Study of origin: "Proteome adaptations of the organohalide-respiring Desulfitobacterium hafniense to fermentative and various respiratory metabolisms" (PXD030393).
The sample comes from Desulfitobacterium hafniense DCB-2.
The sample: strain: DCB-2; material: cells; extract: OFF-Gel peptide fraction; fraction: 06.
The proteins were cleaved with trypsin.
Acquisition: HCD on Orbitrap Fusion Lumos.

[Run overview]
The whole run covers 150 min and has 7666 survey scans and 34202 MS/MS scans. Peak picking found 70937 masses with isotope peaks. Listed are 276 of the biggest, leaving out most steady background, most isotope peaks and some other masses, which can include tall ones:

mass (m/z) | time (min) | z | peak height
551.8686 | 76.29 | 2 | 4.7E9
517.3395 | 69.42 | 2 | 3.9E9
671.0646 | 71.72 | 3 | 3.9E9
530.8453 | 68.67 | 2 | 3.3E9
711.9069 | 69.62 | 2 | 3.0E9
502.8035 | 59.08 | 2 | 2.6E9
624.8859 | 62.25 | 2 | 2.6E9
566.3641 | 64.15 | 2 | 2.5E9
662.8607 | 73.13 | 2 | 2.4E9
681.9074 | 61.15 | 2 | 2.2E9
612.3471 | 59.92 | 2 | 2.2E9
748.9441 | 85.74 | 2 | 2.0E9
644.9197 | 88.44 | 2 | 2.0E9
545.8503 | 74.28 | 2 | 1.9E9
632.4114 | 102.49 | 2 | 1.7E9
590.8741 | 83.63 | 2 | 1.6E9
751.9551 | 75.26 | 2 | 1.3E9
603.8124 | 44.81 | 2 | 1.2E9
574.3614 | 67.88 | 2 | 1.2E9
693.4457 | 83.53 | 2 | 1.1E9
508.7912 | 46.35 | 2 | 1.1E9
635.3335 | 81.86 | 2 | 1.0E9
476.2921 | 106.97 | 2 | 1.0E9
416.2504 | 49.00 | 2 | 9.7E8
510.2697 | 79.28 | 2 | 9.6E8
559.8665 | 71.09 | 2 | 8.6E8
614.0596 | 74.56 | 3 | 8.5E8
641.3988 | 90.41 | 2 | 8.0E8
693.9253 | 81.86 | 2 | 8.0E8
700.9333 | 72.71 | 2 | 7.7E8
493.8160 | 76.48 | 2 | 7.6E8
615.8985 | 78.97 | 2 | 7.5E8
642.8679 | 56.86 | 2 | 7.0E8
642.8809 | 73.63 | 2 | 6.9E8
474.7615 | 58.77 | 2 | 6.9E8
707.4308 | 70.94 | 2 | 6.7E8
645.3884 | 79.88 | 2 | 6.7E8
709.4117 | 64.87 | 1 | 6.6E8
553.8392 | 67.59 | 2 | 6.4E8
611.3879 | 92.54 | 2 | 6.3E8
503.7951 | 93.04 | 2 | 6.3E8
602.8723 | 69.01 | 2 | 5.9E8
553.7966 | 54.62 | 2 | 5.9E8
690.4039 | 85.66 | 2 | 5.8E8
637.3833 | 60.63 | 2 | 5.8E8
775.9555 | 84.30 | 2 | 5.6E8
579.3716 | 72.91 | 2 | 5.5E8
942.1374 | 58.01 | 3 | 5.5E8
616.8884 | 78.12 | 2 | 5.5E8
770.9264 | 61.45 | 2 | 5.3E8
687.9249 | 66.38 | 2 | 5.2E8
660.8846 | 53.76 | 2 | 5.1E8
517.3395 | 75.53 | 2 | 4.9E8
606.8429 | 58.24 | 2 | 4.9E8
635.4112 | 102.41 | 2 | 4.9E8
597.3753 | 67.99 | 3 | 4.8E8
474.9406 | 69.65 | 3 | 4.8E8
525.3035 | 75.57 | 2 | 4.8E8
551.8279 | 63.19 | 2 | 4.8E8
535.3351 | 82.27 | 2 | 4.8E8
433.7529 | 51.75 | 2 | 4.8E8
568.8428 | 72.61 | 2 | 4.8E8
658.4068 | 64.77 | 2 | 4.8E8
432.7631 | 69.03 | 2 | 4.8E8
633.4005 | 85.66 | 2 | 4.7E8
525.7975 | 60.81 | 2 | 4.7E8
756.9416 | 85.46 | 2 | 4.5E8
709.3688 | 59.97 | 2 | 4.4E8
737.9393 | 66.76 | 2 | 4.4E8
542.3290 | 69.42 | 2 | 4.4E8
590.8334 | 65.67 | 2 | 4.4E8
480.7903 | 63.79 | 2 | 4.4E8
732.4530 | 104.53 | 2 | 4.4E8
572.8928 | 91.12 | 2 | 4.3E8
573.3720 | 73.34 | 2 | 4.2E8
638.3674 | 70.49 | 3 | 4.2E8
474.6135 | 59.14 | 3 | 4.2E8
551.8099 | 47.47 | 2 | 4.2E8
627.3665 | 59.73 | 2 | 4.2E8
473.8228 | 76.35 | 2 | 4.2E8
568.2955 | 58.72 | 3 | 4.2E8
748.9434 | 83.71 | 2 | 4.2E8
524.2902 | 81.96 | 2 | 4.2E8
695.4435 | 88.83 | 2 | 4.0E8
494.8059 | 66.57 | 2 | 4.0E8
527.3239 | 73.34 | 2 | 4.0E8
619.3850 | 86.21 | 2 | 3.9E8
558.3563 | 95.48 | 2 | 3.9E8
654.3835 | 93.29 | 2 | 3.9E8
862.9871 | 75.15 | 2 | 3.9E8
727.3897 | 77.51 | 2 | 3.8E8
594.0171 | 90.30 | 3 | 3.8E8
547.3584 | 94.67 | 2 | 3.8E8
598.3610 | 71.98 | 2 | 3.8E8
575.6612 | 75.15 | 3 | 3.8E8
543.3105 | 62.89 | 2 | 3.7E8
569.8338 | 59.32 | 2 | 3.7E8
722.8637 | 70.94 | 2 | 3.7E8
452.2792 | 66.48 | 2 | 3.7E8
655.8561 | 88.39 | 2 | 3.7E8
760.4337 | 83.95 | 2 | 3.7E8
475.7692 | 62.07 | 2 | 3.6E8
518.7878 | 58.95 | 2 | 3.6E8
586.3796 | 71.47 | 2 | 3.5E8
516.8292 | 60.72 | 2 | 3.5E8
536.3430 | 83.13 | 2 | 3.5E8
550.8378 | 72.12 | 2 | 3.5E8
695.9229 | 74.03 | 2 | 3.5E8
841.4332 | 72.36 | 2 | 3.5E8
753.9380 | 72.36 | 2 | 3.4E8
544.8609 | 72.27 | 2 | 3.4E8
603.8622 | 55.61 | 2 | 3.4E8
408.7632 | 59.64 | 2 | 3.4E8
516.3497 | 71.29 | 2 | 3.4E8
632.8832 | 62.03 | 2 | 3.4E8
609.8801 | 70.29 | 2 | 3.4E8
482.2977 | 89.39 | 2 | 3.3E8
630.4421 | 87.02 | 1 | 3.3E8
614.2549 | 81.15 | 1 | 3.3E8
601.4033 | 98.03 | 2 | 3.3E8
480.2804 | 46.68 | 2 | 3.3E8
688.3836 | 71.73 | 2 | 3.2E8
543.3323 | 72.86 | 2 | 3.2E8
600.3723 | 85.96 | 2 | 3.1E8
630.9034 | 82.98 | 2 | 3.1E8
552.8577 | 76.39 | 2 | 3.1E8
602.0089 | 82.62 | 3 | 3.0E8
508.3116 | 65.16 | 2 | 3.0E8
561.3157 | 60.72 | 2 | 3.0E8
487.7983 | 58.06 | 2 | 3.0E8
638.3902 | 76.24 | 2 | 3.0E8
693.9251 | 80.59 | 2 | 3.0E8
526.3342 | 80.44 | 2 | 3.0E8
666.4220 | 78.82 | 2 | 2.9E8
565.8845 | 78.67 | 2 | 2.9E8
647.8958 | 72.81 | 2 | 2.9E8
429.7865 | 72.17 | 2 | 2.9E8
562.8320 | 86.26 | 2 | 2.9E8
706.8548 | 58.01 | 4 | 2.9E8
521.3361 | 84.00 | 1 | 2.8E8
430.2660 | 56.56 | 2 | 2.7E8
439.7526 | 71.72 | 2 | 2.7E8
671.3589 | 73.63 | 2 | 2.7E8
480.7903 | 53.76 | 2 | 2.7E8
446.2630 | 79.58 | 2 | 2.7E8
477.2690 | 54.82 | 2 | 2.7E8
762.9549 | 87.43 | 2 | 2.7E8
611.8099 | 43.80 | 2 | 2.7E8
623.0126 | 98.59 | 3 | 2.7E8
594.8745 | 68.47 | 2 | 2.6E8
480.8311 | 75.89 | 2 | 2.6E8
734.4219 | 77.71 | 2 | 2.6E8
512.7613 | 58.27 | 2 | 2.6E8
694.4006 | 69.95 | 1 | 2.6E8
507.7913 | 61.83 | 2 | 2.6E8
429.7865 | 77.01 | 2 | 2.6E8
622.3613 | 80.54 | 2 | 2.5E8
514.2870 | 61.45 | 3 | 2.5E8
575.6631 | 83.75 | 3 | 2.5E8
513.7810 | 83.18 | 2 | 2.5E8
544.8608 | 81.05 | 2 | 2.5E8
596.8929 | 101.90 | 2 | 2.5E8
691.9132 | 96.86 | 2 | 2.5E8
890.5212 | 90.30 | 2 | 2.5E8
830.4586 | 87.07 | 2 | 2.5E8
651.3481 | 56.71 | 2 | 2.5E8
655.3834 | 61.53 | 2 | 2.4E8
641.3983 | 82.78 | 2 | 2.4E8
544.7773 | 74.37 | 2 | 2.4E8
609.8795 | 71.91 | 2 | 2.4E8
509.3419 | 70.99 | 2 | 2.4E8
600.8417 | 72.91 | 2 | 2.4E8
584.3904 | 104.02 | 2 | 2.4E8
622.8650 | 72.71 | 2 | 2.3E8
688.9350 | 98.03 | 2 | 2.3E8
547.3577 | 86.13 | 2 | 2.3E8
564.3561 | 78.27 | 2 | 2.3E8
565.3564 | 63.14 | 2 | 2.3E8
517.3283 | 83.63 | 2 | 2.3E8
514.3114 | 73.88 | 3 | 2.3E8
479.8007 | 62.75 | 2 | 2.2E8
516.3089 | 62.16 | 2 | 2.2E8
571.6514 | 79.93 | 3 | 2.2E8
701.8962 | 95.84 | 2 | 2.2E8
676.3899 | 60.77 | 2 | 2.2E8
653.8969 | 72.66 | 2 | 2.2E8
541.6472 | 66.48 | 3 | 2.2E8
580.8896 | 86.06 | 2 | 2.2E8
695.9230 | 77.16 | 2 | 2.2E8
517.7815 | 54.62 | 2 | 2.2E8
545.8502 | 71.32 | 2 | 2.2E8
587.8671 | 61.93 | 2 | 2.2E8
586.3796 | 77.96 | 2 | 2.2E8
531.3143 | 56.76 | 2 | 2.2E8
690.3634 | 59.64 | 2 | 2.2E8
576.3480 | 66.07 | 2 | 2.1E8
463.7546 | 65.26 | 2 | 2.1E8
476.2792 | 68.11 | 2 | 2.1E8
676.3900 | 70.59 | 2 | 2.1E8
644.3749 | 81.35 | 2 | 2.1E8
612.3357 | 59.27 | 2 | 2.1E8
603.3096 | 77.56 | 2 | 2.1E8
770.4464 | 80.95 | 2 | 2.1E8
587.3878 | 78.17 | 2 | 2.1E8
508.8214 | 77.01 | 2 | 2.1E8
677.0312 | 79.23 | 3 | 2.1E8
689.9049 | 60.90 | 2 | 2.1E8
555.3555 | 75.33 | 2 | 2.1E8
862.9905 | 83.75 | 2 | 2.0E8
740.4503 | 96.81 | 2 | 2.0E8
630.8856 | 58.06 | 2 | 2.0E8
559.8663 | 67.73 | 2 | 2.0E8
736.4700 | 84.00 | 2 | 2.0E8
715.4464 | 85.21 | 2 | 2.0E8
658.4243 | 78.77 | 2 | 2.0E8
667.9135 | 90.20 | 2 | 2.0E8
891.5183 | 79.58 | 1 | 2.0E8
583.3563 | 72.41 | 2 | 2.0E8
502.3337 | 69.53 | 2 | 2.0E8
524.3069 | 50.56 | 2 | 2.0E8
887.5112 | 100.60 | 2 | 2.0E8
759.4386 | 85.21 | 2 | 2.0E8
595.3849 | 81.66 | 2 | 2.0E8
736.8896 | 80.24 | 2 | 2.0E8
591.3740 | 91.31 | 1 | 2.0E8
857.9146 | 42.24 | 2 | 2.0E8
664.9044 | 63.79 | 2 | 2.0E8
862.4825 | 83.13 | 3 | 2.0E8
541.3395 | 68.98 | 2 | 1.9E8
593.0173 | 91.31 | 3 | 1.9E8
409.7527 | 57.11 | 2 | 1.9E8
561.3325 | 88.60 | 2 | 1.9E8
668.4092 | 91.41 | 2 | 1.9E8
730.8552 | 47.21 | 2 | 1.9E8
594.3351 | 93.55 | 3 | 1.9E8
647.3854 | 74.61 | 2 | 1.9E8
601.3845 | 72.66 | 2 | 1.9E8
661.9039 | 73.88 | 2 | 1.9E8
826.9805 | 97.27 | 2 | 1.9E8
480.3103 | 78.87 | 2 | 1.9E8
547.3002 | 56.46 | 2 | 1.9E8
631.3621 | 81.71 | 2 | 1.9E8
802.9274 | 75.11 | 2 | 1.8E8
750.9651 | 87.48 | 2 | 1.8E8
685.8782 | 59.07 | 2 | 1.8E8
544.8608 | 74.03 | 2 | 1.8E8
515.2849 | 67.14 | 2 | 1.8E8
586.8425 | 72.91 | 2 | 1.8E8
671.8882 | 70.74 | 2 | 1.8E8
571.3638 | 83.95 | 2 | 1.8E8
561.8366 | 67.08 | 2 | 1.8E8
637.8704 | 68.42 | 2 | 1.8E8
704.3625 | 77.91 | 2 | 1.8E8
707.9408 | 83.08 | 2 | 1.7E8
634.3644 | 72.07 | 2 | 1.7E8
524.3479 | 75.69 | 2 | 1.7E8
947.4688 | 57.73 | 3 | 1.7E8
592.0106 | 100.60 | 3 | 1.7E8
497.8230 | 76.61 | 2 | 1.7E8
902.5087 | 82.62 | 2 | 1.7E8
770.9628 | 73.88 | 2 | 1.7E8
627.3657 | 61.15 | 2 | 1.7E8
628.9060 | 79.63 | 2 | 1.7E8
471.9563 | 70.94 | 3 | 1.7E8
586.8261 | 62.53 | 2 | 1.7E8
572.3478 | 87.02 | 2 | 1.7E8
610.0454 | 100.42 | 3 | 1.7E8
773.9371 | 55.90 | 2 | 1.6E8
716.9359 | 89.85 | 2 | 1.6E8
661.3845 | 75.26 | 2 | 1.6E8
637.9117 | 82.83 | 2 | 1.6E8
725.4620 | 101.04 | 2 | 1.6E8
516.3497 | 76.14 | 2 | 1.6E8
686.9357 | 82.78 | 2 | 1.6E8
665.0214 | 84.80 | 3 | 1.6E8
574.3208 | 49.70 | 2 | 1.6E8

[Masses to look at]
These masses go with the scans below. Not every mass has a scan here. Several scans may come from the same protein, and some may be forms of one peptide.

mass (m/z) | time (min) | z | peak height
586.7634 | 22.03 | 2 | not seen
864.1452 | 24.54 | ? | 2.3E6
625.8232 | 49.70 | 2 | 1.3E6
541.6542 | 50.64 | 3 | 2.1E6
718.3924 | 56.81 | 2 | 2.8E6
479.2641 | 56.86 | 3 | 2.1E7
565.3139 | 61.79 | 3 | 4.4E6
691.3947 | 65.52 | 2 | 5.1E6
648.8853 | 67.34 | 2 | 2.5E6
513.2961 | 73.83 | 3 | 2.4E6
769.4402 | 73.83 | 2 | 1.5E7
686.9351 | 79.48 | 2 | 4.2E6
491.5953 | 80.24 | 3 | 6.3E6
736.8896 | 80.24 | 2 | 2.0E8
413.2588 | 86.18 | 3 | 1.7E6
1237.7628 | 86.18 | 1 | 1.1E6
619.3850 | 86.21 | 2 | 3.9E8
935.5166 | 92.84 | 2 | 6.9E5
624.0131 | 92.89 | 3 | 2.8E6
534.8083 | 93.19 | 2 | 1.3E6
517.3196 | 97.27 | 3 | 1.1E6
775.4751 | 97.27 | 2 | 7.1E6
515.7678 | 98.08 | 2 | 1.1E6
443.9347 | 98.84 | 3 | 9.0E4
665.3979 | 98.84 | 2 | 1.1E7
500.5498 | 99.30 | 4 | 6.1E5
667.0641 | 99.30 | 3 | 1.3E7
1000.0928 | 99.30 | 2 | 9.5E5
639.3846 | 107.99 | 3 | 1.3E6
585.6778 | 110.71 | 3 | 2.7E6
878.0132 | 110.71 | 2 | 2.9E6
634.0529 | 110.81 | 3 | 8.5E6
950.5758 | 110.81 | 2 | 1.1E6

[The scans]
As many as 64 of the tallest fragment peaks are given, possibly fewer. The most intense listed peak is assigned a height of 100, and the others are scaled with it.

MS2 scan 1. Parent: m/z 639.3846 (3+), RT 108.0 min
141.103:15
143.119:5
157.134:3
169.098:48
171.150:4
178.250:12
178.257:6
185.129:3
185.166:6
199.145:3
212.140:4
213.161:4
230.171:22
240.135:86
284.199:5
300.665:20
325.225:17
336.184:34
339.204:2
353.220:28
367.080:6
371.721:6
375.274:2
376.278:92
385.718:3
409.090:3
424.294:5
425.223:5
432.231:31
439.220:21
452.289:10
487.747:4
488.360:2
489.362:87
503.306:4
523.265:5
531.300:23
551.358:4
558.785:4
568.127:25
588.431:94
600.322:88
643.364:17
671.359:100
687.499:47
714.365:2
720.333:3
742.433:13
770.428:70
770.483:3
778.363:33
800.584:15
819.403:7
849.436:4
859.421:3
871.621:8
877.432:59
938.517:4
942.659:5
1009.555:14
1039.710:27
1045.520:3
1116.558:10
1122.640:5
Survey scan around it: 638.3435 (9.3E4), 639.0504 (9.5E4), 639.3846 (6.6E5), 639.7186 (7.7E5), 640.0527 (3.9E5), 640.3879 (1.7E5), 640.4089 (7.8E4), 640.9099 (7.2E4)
Putative IDs: not identified

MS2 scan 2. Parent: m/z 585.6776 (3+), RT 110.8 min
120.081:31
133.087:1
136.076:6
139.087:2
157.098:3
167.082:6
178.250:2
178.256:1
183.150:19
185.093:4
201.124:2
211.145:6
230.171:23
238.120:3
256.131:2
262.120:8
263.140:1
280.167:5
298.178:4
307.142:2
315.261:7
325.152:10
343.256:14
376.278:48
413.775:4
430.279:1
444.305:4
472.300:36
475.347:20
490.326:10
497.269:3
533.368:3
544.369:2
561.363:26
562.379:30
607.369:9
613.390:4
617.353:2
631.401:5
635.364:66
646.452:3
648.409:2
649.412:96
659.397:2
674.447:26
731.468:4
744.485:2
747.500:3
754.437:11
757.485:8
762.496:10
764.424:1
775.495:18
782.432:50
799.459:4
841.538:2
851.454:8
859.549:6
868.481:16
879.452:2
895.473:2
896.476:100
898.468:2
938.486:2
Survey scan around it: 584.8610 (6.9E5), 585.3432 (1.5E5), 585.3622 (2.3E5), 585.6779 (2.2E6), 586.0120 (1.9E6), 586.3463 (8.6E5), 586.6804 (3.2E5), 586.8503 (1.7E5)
Putative IDs:
1. [TMT6plex]-LEYFNPLSSVK[TMT6plex], probability 99%
Explained peaks:
120.081: imm(F)
136.076: imm(Y)
183.150: internal-PL-CO
201.124: internal-LS
211.145: internal-PL
230.171: whole tag
262.120: internal-FN
280.167: internal-PLS-H2O
298.178: internal-PLS
315.261: a1
343.256: b1
376.278: y1
430.279: y6 2+
444.305: a2
472.300: b2
475.347: y2
544.369: y3-H2O
562.379: y3
607.369: a3
617.353: b3-H2O
631.401: y4-H2O
635.364: b3
649.412: y4
744.485: y5-H2O
754.437: a4
762.496: y5
764.424: b4-H2O
782.432: b4
841.538: y6-H2O
859.549: y6
868.481: a5
879.452: b5-NH3
896.476: b5

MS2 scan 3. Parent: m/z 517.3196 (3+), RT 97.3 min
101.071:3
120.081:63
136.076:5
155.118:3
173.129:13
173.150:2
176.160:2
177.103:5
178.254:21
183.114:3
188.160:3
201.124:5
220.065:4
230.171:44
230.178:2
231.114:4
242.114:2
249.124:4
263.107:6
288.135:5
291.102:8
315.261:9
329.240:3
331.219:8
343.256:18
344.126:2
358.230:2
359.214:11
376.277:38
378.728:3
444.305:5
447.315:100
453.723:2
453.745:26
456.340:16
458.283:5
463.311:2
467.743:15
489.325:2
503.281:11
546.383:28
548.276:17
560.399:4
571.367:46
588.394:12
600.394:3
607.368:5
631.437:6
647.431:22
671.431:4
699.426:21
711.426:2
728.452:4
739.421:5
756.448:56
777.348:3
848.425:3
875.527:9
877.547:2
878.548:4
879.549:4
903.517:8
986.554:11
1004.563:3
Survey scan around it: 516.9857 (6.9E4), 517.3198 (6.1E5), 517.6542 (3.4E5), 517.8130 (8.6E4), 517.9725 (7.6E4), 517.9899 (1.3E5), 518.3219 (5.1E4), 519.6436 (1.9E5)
Putative IDs:
1. [TMT6plex]-LLDQGFTVAK[TMT6plex], probability 99%
Explained peaks:
101.071: imm(Q)
120.081: imm(F)
173.129: internal-TV-CO
183.114: internal-TV-H2O
201.124: internal-TV
230.171: whole tag
231.114: internal-FT-H2O
249.124: internal-FT
315.261: a1
343.256: b1
376.277: y1
447.315: y2
456.340: b2
546.383: y3
571.367: b3
647.431: y4
671.431: a4
699.426: b4
728.452: a5
739.421: b5-NH3
756.448: b5
875.527: a6
903.517: b6
986.554: b7-H2O
1004.563: b7

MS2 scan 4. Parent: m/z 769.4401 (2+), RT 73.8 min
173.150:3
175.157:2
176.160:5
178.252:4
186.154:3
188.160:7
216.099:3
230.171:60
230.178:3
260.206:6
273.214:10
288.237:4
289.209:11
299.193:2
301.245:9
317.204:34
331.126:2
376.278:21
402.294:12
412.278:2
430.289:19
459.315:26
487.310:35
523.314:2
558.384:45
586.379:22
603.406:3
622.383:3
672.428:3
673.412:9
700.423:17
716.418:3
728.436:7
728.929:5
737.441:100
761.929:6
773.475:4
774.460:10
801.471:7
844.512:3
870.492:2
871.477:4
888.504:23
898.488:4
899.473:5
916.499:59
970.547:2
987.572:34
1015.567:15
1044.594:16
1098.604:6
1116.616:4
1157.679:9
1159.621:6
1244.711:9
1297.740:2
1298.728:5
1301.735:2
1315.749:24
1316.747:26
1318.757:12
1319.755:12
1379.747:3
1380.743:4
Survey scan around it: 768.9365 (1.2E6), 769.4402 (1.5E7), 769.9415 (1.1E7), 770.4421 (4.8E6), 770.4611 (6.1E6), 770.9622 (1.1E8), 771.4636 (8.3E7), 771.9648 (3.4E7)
Putative IDs:
1. [TMT6plex]-SLGVNTDVM[Oxidation]K[TMT6plex], probability 99%
Explained peaks:
230.171: whole tag
289.209: a1
317.204: b1
331.126: internal-NTD
376.278: y1
402.294: a2
412.278: b2-H2O
430.289: b2
459.315: a3
487.310: b3
523.314: y2
558.384: a4
586.379: b4
622.383: y3
672.428: a5
673.412: y4-CH4SO
700.423: b5
737.441: precursor-CH4SO 2+
773.475: a6
774.460: y5-CH4SO
801.471: b6
888.504: a7
898.488: b7-H2O
899.473: b7-NH3
916.499: b7
987.572: a8
1015.567: b8
1044.594: y8-CH4SO
1098.604: b9-CH4SO
1157.679: y9-CH4SO

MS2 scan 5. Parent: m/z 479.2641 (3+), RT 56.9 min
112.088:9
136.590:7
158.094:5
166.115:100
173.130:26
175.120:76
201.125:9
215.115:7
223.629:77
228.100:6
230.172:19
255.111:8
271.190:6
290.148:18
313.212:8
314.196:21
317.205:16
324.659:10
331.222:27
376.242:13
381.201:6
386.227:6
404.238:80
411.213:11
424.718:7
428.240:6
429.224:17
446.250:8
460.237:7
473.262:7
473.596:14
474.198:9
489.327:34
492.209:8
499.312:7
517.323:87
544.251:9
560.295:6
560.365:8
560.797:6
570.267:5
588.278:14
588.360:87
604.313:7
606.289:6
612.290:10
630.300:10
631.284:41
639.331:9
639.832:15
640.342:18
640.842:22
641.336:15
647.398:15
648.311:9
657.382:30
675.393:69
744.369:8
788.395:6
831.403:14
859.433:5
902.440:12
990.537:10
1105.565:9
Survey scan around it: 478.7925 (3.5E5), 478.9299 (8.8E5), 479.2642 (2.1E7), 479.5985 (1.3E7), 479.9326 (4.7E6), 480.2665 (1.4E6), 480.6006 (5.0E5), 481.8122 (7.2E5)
Putative IDs:
1. [TMT6plex]-SSIASISDDRR, probability 99%
Explained peaks:
112.088: imm(R-NH3)
158.094: y1-NH3
166.115: y2 2+
173.130: internal-SI-CO
175.120: y1
201.125: internal-SI
215.115: y3-NH3 2+
223.629: y3 2+
230.172: whole tag
313.212: y2-H2O
314.196: y2-NH3
317.205: b1
324.659: y5 2+
331.222: y2
376.242: a2
381.201: y6 2+
386.227: b2-H2O
404.238: b2
424.718: y7 2+
428.240: y3-H2O
429.224: y3-NH3
446.250: y3
460.237: y8 2+
473.262: precursor-H2O 3+
474.198: internal-SDDR
489.327: a3
499.312: b3-H2O
517.323: b3
544.251: y4-NH3
560.295: y10 2+
560.365: a4
560.797: y10 2+ M+1
588.360: b4
630.300: y5-H2O
631.284: y5-NH3
647.398: a5
648.311: y5
657.382: b5-H2O
675.393: b5
744.369: y6-NH3
831.403: y7-NH3
902.440: y8-NH3
990.537: b8
1105.565: b9

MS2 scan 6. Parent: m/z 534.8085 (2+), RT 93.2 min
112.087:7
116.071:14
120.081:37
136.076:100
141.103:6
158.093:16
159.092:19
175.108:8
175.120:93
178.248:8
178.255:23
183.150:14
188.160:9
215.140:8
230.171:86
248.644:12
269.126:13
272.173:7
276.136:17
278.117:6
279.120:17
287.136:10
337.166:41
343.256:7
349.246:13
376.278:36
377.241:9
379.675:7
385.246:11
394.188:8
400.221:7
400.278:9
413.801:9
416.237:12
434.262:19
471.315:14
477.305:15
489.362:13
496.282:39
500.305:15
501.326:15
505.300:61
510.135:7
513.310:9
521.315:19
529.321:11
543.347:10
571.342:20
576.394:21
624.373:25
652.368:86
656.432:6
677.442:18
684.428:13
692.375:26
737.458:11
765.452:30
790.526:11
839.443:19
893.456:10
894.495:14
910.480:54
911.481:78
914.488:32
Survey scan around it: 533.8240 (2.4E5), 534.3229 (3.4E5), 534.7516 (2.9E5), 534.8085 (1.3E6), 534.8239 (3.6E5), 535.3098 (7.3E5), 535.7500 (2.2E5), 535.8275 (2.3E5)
Putative IDs:
1. [TMT6plex]-FGAFLER, probability 99%
Explained peaks:
112.087: imm(R-NH3)
120.081: imm(F)
158.093: y1-NH3
175.120: y1
230.171: whole tag
276.136: internal-GAF
287.136: y2-NH3
349.246: a1
377.241: b1
400.221: y3-NH3
434.262: b2
477.305: a3
505.300: b3
624.373: a4
652.368: b4
692.375: y6
737.458: a5
765.452: b5
894.495: b6

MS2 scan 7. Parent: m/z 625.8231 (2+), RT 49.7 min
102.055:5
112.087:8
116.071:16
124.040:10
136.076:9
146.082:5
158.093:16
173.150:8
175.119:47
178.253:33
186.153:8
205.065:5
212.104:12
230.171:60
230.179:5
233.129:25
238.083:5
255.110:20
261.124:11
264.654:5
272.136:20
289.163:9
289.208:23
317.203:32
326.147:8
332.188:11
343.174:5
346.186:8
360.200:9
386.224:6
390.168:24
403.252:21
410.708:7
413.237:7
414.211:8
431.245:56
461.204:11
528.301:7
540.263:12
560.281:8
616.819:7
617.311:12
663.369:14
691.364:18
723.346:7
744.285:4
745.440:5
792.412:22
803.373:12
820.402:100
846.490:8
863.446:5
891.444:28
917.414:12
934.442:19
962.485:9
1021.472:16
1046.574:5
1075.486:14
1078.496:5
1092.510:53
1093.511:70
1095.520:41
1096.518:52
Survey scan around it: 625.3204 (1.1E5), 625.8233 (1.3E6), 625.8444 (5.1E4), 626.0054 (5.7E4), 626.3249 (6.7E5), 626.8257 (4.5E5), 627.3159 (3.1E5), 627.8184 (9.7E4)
Putative IDs:
1. [TMT6plex]-SNPYEAANR, probability 99%
Explained peaks:
102.055: imm(E)
112.087: imm(R-NH3)
136.076: imm(Y)
158.093: y1-NH3
175.119: y1
212.104: internal-NP
230.171: whole tag
233.129: internal-PY-CO
261.124: internal-PY
272.136: y2-NH3
289.163: y2
289.208: a1
317.203: b1
343.174: y3-NH3
360.200: y3
390.168: internal-PYE
403.252: a2
413.237: b2-H2O
431.245: b2
461.204: internal-PYEA
528.301: b3
560.281: y5
616.819: precursor-H2O 2+
617.311: precursor-NH3 2+
663.369: a4
691.364: b4
723.346: y6
792.412: a5
803.373: b5-NH3
820.402: b5
863.446: a6
891.444: b6
917.414: y8-NH3
934.442: y8
962.485: b7

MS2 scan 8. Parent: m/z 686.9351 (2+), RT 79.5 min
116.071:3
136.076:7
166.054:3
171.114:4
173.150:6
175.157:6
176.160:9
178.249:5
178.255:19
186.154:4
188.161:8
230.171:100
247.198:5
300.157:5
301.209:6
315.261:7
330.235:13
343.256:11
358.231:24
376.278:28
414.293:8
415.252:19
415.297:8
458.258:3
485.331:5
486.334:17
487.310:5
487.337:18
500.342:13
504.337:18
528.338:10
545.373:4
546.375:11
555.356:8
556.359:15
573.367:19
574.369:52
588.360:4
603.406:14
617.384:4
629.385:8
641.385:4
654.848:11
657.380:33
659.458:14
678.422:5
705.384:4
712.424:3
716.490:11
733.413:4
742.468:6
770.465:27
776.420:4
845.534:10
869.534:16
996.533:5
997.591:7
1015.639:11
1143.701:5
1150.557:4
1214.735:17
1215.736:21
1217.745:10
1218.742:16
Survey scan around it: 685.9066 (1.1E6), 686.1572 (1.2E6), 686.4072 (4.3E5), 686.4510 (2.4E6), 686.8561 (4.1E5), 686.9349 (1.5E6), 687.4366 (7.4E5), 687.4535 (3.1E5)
Putative IDs:
1. [TMT6plex]-QGIELVQK[TMT6plex], probability 99%
Explained peaks:
230.171: whole tag
300.157: internal-GIE
330.235: a1
358.231: b1
376.278: y1
415.252: b2
487.310: y2-NH3
500.342: a3
504.337: y2
528.338: b3
603.406: y3
629.385: a4
657.380: b4
678.422: precursor-NH3 2+
716.490: y4
742.468: a5
770.465: b5
845.534: y5
869.534: b6
997.591: b7
1015.639: y7

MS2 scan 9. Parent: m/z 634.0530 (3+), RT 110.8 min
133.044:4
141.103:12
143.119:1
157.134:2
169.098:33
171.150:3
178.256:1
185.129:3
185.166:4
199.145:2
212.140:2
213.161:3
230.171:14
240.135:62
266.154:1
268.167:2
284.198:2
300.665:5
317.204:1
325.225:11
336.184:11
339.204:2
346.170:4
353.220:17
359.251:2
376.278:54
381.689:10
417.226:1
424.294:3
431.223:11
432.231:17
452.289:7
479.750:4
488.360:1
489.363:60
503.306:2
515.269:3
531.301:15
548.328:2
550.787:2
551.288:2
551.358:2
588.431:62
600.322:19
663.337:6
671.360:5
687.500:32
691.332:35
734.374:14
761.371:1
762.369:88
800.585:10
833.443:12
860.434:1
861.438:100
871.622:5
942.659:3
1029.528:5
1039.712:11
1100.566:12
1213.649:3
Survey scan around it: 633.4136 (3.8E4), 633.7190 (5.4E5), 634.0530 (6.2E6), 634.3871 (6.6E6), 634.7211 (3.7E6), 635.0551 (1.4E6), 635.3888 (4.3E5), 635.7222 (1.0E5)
Putative IDs:
1. [TMT6plex]-SDVC[Carbamidomethyl]AVPAALVVLK[TMT6plex], probability 99%
Explained peaks:
133.044: imm(C(cam))
141.103: internal-PA-CO
157.134: internal-AL-CO
169.098: internal-PA
171.150: internal-VV-CO
185.129: internal-AL
185.166: internal-LV-CO
199.145: internal-VV
213.161: internal-LV
230.171: whole tag
240.135: internal-PAA
268.167: internal-AVP
284.198: internal-ALV
317.204: b1
339.204: internal-AVPA
353.220: internal-PAAL
359.251: y1-NH3
376.278: y1
432.231: b2
452.289: internal-PAALV
489.363: y2
503.306: a3
531.301: b3
551.358: internal-PAALVV
588.431: y3
663.337: a4
687.500: y4
691.332: b4
734.374: a5
762.369: b5
800.585: y5
833.443: a6
861.438: b6
871.622: y6
942.659: y7
1029.528: b8
1039.712: y8
1100.566: b9
1213.649: b10

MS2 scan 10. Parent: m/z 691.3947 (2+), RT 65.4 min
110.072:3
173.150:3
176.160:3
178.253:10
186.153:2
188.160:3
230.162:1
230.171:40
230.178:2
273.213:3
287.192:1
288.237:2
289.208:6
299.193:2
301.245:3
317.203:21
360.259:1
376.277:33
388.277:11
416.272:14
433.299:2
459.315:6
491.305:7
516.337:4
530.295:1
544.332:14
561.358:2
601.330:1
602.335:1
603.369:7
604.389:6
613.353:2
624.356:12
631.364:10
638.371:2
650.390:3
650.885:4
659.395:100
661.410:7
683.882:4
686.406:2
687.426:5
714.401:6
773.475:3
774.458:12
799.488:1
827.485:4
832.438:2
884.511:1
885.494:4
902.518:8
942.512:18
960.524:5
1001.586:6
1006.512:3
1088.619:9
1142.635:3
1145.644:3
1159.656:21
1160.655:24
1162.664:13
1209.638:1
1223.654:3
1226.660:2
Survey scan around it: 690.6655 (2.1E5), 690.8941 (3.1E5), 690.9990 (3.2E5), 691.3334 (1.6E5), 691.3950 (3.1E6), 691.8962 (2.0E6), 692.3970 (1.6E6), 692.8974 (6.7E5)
Putative IDs:
1. [TMT6plex]-SVQSM[Oxidation]LDK[TMT6plex], probability 99%
Explained peaks:
230.171: whole tag
289.208: a1
317.203: b1
376.277: y1
388.277: a2
416.272: b2
491.305: y2
516.337: a3
544.332: b3
603.369: a4
604.389: y3
613.353: b4-H2O
631.364: b4
659.395: precursor-CH4SO 2+
687.426: y4-CH4SO
714.401: b5-CH4SO
774.458: y5-CH4SO
827.485: b6-CH4SO
902.518: y6-CH4SO
942.512: b7-CH4SO
1001.586: y7-CH4SO
1006.512: b7

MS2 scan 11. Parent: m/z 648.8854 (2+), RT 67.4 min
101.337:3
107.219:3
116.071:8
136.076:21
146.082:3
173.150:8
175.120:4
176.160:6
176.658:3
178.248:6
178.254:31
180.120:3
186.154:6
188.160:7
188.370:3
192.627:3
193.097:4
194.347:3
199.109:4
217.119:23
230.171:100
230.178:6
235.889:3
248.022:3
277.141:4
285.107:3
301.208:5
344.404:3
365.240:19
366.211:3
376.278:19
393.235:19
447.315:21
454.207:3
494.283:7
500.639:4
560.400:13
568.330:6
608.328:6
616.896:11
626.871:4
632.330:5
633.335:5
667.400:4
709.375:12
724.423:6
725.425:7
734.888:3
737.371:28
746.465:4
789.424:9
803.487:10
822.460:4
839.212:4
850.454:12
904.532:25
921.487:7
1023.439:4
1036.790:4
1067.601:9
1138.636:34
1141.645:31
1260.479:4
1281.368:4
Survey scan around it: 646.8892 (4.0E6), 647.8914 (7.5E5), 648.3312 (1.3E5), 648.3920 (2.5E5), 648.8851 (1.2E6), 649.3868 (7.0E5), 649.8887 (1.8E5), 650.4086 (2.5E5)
Putative IDs:
1. [TMT6plex]-YTGGQ[Deamidated]IAK[TMT6plex], probability 99%
Explained peaks:
136.076: imm(Y)
230.171: whole tag
365.240: a1
376.278: y1
393.235: b1
447.315: y2
494.283: b2
560.400: y3
608.328: b4
709.375: a5
737.371: b5
746.465: y5
803.487: y6
822.460: a6
850.454: b6
904.532: y7
921.487: b7

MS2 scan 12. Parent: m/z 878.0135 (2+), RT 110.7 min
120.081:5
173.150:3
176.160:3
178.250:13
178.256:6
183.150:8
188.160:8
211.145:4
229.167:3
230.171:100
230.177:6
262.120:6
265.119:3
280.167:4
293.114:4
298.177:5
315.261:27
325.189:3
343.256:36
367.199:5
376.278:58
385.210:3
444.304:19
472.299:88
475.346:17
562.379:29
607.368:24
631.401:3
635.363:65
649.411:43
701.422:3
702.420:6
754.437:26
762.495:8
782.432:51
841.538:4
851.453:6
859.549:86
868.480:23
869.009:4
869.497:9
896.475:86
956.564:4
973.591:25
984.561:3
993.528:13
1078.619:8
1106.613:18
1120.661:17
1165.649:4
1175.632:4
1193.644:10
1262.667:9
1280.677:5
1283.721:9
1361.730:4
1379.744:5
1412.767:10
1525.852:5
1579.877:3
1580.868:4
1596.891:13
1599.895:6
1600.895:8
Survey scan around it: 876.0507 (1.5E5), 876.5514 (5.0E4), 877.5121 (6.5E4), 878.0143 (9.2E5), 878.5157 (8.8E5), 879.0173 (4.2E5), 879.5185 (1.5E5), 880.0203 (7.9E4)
The same neutral mass as scan 2, in a different charge state and at about the same time. Shared peaks include that scan's b4, b5, y1, y2, y3, y4, y5 and y6.
Putative IDs:
1. [TMT6plex]-LEYFNPLSSVK[TMT6plex], probability 99%
Explained peaks:
120.081: imm(F)
183.150: internal-PL-CO
211.145: internal-PL
230.171: whole tag
262.120: internal-FN
265.119: internal-EY-CO
280.167: internal-PLS-H2O
293.114: internal-EY
298.177: internal-PLS
315.261: a1
325.189: internal-NPL
343.256: b1
376.278: y1
385.210: internal-PLSS
444.304: a2
472.299: b2
475.346: y2
562.379: y3
607.368: a3
631.401: y4-H2O
635.363: b3
649.411: y4
754.437: a4
762.495: y5
782.432: b4
841.538: y6-H2O
859.549: y6
868.480: a5
869.009: precursor-H2O 2+
869.497: precursor-NH3 2+
896.475: b5
956.564: y7-NH3
973.591: y7
993.528: b6
1078.619: a7
1106.613: b7
1120.661: y8
1165.649: a8
1175.632: b8-H2O
1193.644: b8
1262.667: b9-H2O
1280.677: b9
1283.721: y9
1361.730: b10-H2O
1379.744: b10
1412.767: y10

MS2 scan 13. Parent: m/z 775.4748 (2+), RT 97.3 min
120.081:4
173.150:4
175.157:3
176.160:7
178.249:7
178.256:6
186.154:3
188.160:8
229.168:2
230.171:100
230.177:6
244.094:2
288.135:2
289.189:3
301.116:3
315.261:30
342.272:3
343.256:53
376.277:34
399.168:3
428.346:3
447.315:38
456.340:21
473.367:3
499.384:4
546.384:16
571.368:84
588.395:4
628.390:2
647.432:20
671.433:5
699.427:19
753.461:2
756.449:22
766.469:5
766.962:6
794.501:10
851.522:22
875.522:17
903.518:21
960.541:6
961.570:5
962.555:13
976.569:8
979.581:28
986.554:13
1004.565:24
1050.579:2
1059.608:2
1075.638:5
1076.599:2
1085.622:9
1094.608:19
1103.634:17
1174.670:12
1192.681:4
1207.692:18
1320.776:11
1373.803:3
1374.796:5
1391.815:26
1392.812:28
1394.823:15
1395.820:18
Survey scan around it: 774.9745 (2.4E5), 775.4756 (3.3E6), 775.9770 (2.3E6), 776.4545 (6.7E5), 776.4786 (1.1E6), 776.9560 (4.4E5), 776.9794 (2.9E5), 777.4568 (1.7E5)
Same neutral mass as scan 3, in a different charge state and at about the same time. Shared peaks include scan 3's b4, b5, b6, b7, y1, y2, y3 and y4.
Putative IDs:
1. [TMT6plex]-LLDQGFTVAK[TMT6plex], probability 99%
Explained peaks:
120.081: imm(F)
230.171: whole tag
244.094: internal-DQ
301.116: internal-DQG
315.261: a1
343.256: b1
376.277: y1
428.346: a2
447.315: y2
456.340: b2
546.384: y3
571.368: b3
647.432: y4
671.433: a4
699.427: b4
756.449: b5
766.469: precursor-H2O 2+
766.962: precursor-NH3 2+
794.501: y5
851.522: y6
875.522: a6
903.518: b6
961.570: y7-H2O
962.555: y7-NH3
976.569: a7
979.581: y7
986.554: b7-H2O
1004.565: b7
1075.638: a8
1076.599: y8-H2O
1085.622: b8-H2O
1094.608: y8
1103.634: b8
1174.670: b9
1207.692: y9

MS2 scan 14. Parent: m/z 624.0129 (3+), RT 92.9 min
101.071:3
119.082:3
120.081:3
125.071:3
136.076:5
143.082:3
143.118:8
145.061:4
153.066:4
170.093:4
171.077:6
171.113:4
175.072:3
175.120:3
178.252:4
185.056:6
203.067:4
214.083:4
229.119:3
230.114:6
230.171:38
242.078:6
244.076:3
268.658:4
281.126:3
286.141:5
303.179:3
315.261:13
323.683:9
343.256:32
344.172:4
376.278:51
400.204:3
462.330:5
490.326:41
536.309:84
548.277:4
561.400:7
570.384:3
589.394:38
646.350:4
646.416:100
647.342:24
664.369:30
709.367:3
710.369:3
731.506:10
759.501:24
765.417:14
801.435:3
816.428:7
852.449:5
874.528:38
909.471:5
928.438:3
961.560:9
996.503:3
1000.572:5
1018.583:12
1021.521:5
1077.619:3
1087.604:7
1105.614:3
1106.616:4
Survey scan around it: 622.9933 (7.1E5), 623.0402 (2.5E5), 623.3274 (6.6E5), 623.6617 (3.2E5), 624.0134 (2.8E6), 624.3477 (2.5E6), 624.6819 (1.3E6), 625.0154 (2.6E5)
Putative IDs:
1. [TMT6plex]-IFVGIDSGSTQC[Carbamidomethyl]K[TMT6plex], probability 99%
Explained peaks:
101.071: imm(Q)
120.081: imm(F)
143.118: internal-GI-CO
145.061: internal-SG
171.113: internal-GI
175.072: internal-DS-CO
185.056: internal-DS-H2O
203.067: internal-DS
229.119: internal-ID
230.114: internal-TQ
230.171: whole tag
268.658: y2 2+
286.141: internal-GID
315.261: a1
343.256: b1
376.278: y1
462.330: a2
490.326: b2
536.309: y2
561.400: a3
589.394: b3
646.416: b4
647.342: y3-NH3
664.369: y3
731.506: a5
759.501: b5
765.417: y4
852.449: y5
874.528: b6
909.471: y6
961.560: b7
996.503: y7
1000.572: b8-H2O
1018.583: b8
1077.619: a9
1087.604: b9-H2O
1105.614: b9
1106.616: b9 M+1

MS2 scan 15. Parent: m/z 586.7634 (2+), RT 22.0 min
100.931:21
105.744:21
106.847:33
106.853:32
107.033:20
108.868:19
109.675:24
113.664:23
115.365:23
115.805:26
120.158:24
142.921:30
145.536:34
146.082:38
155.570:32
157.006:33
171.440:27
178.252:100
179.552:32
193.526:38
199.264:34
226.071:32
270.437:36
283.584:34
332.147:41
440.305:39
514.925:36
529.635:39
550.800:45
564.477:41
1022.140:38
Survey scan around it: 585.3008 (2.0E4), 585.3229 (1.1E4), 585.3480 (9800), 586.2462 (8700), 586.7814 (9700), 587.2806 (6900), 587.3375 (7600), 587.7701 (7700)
Putative IDs: no peptide assigned

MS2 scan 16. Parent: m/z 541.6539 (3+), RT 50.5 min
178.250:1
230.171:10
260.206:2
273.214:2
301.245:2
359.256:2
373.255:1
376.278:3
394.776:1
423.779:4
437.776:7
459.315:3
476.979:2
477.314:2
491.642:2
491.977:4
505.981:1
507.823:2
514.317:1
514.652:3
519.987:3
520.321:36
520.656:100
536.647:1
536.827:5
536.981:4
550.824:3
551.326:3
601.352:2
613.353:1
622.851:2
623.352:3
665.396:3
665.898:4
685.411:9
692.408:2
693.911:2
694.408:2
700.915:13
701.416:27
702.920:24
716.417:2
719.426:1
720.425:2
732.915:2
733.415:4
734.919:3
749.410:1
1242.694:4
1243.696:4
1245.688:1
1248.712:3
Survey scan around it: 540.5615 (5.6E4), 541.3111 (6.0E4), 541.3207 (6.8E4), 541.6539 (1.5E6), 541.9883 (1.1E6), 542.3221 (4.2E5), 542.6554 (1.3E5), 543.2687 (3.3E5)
Putative IDs:
1. [TMT6plex]-GTK[TMT6plex]EPEM[Oxidation]K[TMT6plex], probability 90%
Explained peaks:
230.171: whole tag
373.255: b3 2+
376.278: y1
437.776: b4 2+
459.315: y2-CH4SO
520.321: precursor-CH4SO 3+
550.824: b6 2+
551.326: b6 2+ M+1
685.411: y4-CH4SO
749.410: y4

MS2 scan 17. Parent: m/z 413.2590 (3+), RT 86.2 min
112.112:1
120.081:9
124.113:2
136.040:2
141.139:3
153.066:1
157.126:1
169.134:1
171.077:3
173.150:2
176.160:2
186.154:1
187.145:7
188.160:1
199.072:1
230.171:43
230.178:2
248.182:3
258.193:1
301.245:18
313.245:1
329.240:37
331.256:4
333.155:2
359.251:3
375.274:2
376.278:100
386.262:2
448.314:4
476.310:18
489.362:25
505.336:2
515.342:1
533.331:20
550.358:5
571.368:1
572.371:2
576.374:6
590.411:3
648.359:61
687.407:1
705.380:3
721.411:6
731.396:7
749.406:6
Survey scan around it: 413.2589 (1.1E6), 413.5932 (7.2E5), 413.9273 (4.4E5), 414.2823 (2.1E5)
Putative IDs:
1. [TMT6plex]-VFGDTLK[TMT6plex], probability 98%
Explained peaks:
120.081: imm(F)
230.171: whole tag
301.245: a1
329.240: b1
359.251: y1-NH3
376.278: y1
448.314: a2
476.310: b2
489.362: y2
505.336: a3
533.331: b3
590.411: y3
648.359: b4
721.411: a5
731.396: b5-H2O
749.406: b5

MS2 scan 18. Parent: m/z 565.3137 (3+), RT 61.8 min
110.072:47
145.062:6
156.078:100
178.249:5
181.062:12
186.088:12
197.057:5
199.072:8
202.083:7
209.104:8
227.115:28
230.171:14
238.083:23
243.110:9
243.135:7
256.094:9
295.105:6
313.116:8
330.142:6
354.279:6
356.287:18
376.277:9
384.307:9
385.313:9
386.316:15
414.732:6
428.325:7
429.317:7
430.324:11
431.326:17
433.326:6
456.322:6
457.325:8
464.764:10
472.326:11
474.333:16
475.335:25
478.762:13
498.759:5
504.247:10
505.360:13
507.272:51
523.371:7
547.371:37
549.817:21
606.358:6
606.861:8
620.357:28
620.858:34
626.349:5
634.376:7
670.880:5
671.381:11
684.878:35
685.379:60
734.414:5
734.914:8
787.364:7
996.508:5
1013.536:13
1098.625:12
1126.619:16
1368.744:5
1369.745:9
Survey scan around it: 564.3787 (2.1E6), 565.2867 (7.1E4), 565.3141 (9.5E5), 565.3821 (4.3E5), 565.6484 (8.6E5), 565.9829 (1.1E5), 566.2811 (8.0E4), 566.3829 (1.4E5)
Putative IDs:
1. [TMT6plex]-RQEANQGLIEVAH, probability 99%
Explained peaks:
110.072: imm(H)
156.078: y1
209.104: y2-H2O
227.115: y2
230.171: whole tag
414.732: b5 2+
478.762: b6 2+
498.759: b7-NH3 2+
507.272: b7 2+
620.357: b9 2+
620.858: b9 2+ M+1
626.349: b3-NH3
684.878: b10 2+
734.414: b11 2+
734.914: b11 2+ M+1
996.508: b7-NH3
1013.536: b7
1098.625: a8
1126.619: b8
1368.744: b10
1369.745: b10 M+1

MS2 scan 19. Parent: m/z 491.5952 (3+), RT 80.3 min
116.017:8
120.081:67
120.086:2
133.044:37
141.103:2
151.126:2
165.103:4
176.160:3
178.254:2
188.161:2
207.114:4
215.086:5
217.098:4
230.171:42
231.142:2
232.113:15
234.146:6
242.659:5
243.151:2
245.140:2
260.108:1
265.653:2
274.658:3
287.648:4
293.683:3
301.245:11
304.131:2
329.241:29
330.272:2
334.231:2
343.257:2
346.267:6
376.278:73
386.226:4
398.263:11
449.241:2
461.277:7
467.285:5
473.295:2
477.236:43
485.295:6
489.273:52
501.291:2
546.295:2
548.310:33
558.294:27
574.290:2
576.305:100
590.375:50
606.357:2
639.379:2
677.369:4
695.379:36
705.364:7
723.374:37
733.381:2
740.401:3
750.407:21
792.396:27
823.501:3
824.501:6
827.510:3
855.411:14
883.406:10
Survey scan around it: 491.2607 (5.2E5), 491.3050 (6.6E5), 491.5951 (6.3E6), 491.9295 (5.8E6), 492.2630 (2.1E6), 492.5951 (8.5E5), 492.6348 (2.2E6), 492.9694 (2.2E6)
Putative IDs:
1. [TMT6plex]-VC[Carbamidomethyl]SFC[Carbamidomethyl]VDK[TMT6plex], probability 99%
Explained peaks:
120.081: imm(F)
133.044: imm(C(cam))
230.171: whole tag
232.113: internal-C[Carbamidomethyl]V-CO
260.108: internal-C[Carbamidomethyl]V
301.245: a1
329.241: b1
376.278: y1
449.241: y5 2+
461.277: a2
473.295: y2-H2O
489.273: b2
548.310: a3
558.294: b3-H2O
576.305: b3
590.375: y3
695.379: a4
705.364: b4-H2O
723.374: b4
733.381: y4-NH3
750.407: y4
855.411: a5
883.406: b5

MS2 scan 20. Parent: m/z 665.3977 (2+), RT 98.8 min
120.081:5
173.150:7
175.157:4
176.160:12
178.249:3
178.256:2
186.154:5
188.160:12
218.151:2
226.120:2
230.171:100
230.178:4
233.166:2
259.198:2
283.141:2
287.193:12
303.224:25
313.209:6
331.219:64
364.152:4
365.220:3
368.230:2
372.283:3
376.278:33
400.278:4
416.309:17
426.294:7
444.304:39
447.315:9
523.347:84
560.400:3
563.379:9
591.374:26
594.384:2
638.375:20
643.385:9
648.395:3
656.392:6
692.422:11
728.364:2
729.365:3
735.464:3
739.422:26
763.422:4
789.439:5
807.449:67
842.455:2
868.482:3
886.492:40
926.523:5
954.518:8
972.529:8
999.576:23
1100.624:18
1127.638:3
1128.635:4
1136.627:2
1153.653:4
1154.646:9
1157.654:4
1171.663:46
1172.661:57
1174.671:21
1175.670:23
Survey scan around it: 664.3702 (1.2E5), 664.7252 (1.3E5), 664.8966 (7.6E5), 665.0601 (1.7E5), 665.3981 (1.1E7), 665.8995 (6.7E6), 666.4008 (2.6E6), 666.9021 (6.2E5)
Putative IDs:
1. [TMT6plex]-TIFTDFK[TMT6plex], probability 99%
Explained peaks:
120.081: imm(F)
230.171: whole tag
303.224: a1
331.219: b1
364.152: internal-FTD
376.278: y1
416.309: a2
426.294: b2-H2O
444.304: b2
523.347: y2
563.379: a3
591.374: b3
638.375: y3
656.392: precursor-H2O 2+
692.422: b4
739.422: y4
789.439: b5-H2O
807.449: b5
868.482: y5-H2O
886.492: y5
926.523: a6
954.518: b6
999.576: y6

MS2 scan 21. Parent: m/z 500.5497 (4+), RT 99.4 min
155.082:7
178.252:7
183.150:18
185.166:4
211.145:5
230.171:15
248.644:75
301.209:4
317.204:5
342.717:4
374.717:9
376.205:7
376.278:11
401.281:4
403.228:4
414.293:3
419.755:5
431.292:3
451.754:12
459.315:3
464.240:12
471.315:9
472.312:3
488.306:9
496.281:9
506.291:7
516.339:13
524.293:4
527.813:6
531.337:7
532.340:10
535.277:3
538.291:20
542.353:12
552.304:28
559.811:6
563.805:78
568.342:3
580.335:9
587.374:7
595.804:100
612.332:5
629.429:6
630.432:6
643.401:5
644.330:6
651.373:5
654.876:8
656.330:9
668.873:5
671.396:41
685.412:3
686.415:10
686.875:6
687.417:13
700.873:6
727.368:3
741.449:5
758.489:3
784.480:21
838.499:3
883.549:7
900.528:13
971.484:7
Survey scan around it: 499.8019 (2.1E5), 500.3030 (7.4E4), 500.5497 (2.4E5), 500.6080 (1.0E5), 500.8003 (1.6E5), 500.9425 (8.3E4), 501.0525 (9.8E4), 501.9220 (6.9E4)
Putative IDs:
1. [TMT6plex]-ALGAELVLTPGPAGM[Oxidation]K[TMT6plex], probability 99%
Explained peaks:
230.171: whole tag
301.209: b1
342.717: y5-CH4SO 2+
374.717: y5 2+
376.278: y1
403.228: y6 2+
414.293: b2
419.755: y7-CH4SO 2+
451.754: y7 2+
459.315: y2-CH4SO
471.315: b3
506.291: y2-NH3
516.339: y3-CH4SO
542.353: b4
580.335: y3
587.374: y4-CH4SO
643.401: a5
651.373: y4
671.396: b5
741.449: y6-CH4SO
784.480: b6
838.499: y7-CH4SO
883.549: b7

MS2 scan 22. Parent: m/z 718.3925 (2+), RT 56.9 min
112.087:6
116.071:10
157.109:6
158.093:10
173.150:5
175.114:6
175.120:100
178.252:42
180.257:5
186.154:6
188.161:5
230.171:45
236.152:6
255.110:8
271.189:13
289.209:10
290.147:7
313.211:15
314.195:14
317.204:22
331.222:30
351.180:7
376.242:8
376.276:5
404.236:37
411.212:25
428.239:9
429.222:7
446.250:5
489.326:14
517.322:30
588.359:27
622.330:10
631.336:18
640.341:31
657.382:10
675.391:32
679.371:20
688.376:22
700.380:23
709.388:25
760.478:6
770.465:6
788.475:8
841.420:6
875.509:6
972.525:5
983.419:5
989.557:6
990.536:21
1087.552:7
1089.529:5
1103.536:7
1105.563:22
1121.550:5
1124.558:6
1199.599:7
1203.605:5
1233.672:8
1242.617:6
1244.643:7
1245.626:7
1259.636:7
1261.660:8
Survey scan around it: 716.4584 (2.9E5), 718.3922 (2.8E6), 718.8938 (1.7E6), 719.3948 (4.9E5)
Same neutral mass as scan 5, in a different charge state and at about the same time. Shared peaks include that scan's b3, b4, b5, b8, b9, y1, y2 and y3.
Putative IDs:
1. [TMT6plex]-SSIASISDDRR, probability 99%
Explained peaks:
112.087: imm(R-NH3)
157.109: y1-H2O
158.093: y1-NH3
175.120: y1
230.171: whole tag
289.209: a1
313.211: y2-H2O
314.195: y2-NH3
317.204: b1
331.222: y2
376.242: a2
404.236: b2
428.239: y3-H2O
429.222: y3-NH3
446.250: y3
489.326: a3
517.322: b3
588.359: b4
622.330: b10-H2O 2+
631.336: b10 2+
657.382: b5-H2O
675.391: b5
709.388: precursor-H2O 2+
760.478: a6
770.465: b6-H2O
788.475: b6
875.509: b7
972.525: b8-H2O
990.536: b8
1087.552: b9-H2O
1105.563: b9
1233.672: a10
1244.643: b10-NH3
1261.660: b10

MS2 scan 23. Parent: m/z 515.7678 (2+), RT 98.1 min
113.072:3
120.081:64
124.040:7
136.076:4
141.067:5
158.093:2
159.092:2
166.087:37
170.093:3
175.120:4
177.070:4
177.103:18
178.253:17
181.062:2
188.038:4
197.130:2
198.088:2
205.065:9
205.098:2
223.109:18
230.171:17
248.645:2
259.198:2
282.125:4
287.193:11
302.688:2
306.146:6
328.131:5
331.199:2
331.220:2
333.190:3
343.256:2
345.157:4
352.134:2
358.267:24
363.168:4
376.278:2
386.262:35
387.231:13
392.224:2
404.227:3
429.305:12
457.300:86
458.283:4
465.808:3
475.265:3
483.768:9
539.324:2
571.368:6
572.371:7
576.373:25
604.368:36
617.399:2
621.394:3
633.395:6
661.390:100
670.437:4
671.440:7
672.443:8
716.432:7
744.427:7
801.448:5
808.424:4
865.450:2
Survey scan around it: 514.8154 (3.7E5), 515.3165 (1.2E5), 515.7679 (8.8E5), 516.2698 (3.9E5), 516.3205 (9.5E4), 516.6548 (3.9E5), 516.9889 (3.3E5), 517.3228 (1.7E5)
Putative IDs:
1. [TMT6plex]-GVAFGM[Oxidation]GF, probability 99%
Explained peaks:
120.081: imm(F)
166.087: y1
177.070: internal-GM[Oxidation]-CO
205.065: internal-GM[Oxidation]
205.098: y2-H2O
223.109: y2
230.171: whole tag
259.198: a1
287.193: b1
306.146: y3-CH4SO
352.134: y3-H2O
358.267: a2
363.168: y4-CH4SO
386.262: b2
429.305: a3
457.300: b3
483.768: precursor-CH4SO 2+
576.373: a4
604.368: b4
633.395: a5
661.390: b5
744.427: b6-CH4SO
801.448: b7-CH4SO
808.424: b6
865.450: b7

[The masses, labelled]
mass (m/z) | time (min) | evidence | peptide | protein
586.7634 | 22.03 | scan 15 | no label | -
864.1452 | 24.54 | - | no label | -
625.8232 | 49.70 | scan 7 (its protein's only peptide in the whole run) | [TMT6plex]-SNPYEAANR | RNA polymerase, sigma 28 subunit, FliA/WhiG (B8FTP4) (rests on one peptide)
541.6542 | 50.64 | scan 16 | [TMT6plex]-GTK[TMT6plex]EPEM[Oxidation]K[TMT6plex] | L-lactate permease (B8FPJ2)
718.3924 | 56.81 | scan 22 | [TMT6plex]-SSIASISDDRR | L-lactate permease (B8FPJ2)
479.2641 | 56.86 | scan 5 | [TMT6plex]-SSIASISDDRR | L-lactate permease (B8FPJ2)
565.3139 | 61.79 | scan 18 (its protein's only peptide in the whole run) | [TMT6plex]-RQEANQGLIEVAH | Cobalamin (Vitamin B12) biosynthesis CbiX protein (B8G240) (rests on one peptide)
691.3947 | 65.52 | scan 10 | [TMT6plex]-SVQSM[Oxidation]LDK[TMT6plex] | Flagellar M-ring protein (B8FTR6)
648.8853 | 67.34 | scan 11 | [TMT6plex]-YTGGQ[Deamidated]IAK[TMT6plex] | L-lactate permease (B8FPJ2)
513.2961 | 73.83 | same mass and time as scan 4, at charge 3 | [TMT6plex]-SLGVNTDVM[Oxidation]K[TMT6plex] | Inner-membrane translocator (B8FXD4)
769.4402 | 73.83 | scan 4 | [TMT6plex]-SLGVNTDVM[Oxidation]K[TMT6plex] | Inner-membrane translocator (B8FXD4)
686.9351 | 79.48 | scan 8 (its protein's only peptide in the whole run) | [TMT6plex]-QGIELVQK[TMT6plex] | xseB (rests on one peptide)
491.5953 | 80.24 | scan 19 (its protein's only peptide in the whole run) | [TMT6plex]-VC[Carbamidomethyl]SFC[Carbamidomethyl]VDK[TMT6plex] | rpsR (rests on one peptide)
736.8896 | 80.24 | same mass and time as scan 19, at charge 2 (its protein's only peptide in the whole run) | [TMT6plex]-VC[Carbamidomethyl]SFC[Carbamidomethyl]VDK[TMT6plex] | rpsR (rests on one peptide)
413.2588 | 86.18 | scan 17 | [TMT6plex]-VFGDTLK[TMT6plex] | L-lactate permease (B8FPJ2)
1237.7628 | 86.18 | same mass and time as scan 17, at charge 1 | [TMT6plex]-VFGDTLK[TMT6plex] | L-lactate permease (B8FPJ2)
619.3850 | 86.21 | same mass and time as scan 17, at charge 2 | [TMT6plex]-VFGDTLK[TMT6plex] | L-lactate permease (B8FPJ2)
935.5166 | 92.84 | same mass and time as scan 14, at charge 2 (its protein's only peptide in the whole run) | [TMT6plex]-IFVGIDSGSTQC[Carbamidomethyl]K[TMT6plex] | CoA-substrate-specific enzyme activase (B8FSD8) (rests on one peptide)
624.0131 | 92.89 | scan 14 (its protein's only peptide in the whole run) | [TMT6plex]-IFVGIDSGSTQC[Carbamidomethyl]K[TMT6plex] | CoA-substrate-specific enzyme activase (B8FSD8) (rests on one peptide)
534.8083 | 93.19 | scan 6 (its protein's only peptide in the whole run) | [TMT6plex]-FGAFLER | Radical SAM domain protein (B8FS89) (rests on one peptide)
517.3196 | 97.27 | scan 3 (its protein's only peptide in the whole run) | [TMT6plex]-LLDQGFTVAK[TMT6plex] | GIY-YIG nuclease family protein (B8FZS4) (rests on one peptide)
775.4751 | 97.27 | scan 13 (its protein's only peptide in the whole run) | [TMT6plex]-LLDQGFTVAK[TMT6plex] | GIY-YIG nuclease family protein (B8FZS4) (rests on one peptide)
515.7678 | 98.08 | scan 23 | [TMT6plex]-GVAFGM[Oxidation]GF | aroC
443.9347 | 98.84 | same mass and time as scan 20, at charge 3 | [TMT6plex]-TIFTDFK[TMT6plex] | Inner-membrane translocator (B8FXD4)
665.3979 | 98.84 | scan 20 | [TMT6plex]-TIFTDFK[TMT6plex] | Inner-membrane translocator (B8FXD4)
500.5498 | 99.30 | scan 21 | [TMT6plex]-ALGAELVLTPGPAGM[Oxidation]K[TMT6plex] | cysteine synthase (B8G0Z3)
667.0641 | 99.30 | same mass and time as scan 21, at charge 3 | [TMT6plex]-ALGAELVLTPGPAGM[Oxidation]K[TMT6plex] | cysteine synthase (B8G0Z3)
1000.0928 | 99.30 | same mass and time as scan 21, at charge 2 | [TMT6plex]-ALGAELVLTPGPAGM[Oxidation]K[TMT6plex] | cysteine synthase (B8G0Z3)
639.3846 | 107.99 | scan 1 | no label | -
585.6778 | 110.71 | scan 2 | [TMT6plex]-LEYFNPLSSVK[TMT6plex] | cysteine synthase (B8G0Z3)
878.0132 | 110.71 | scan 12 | [TMT6plex]-LEYFNPLSSVK[TMT6plex] | cysteine synthase (B8G0Z3)
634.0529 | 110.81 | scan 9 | [TMT6plex]-SDVC[Carbamidomethyl]AVPAALVVLK[TMT6plex] | aroC
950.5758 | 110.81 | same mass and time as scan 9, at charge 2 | [TMT6plex]-SDVC[Carbamidomethyl]AVPAALVVLK[TMT6plex] | aroC

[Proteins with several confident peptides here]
- Scans 2, 12 and 21: 2 peptides of cysteine synthase (Dhaf_1149, B8G0Z3). These scans cover residues 37-47 and 111-126 of its 311 residues.
- Scans 4 and 20: 2 peptides of Inner-membrane translocator (Dhaf_2829, B8FXD4). These scans cover residues 119-125 and 174-183 of its 309 residues.
- Scans 5, 11, 16, 17 and 22: 4 peptides of L-lactate permease (Dhaf_3406, B8FPJ2). These scans cover residues 105-115, 282-289, 291-298 and 391-397 of its 554 residues.
- Scans 9 and 23: 2 peptides of Chorismate synthase (aroC, B8FQ92). These scans cover residues 249-256 and 332-345 of its 382 residues.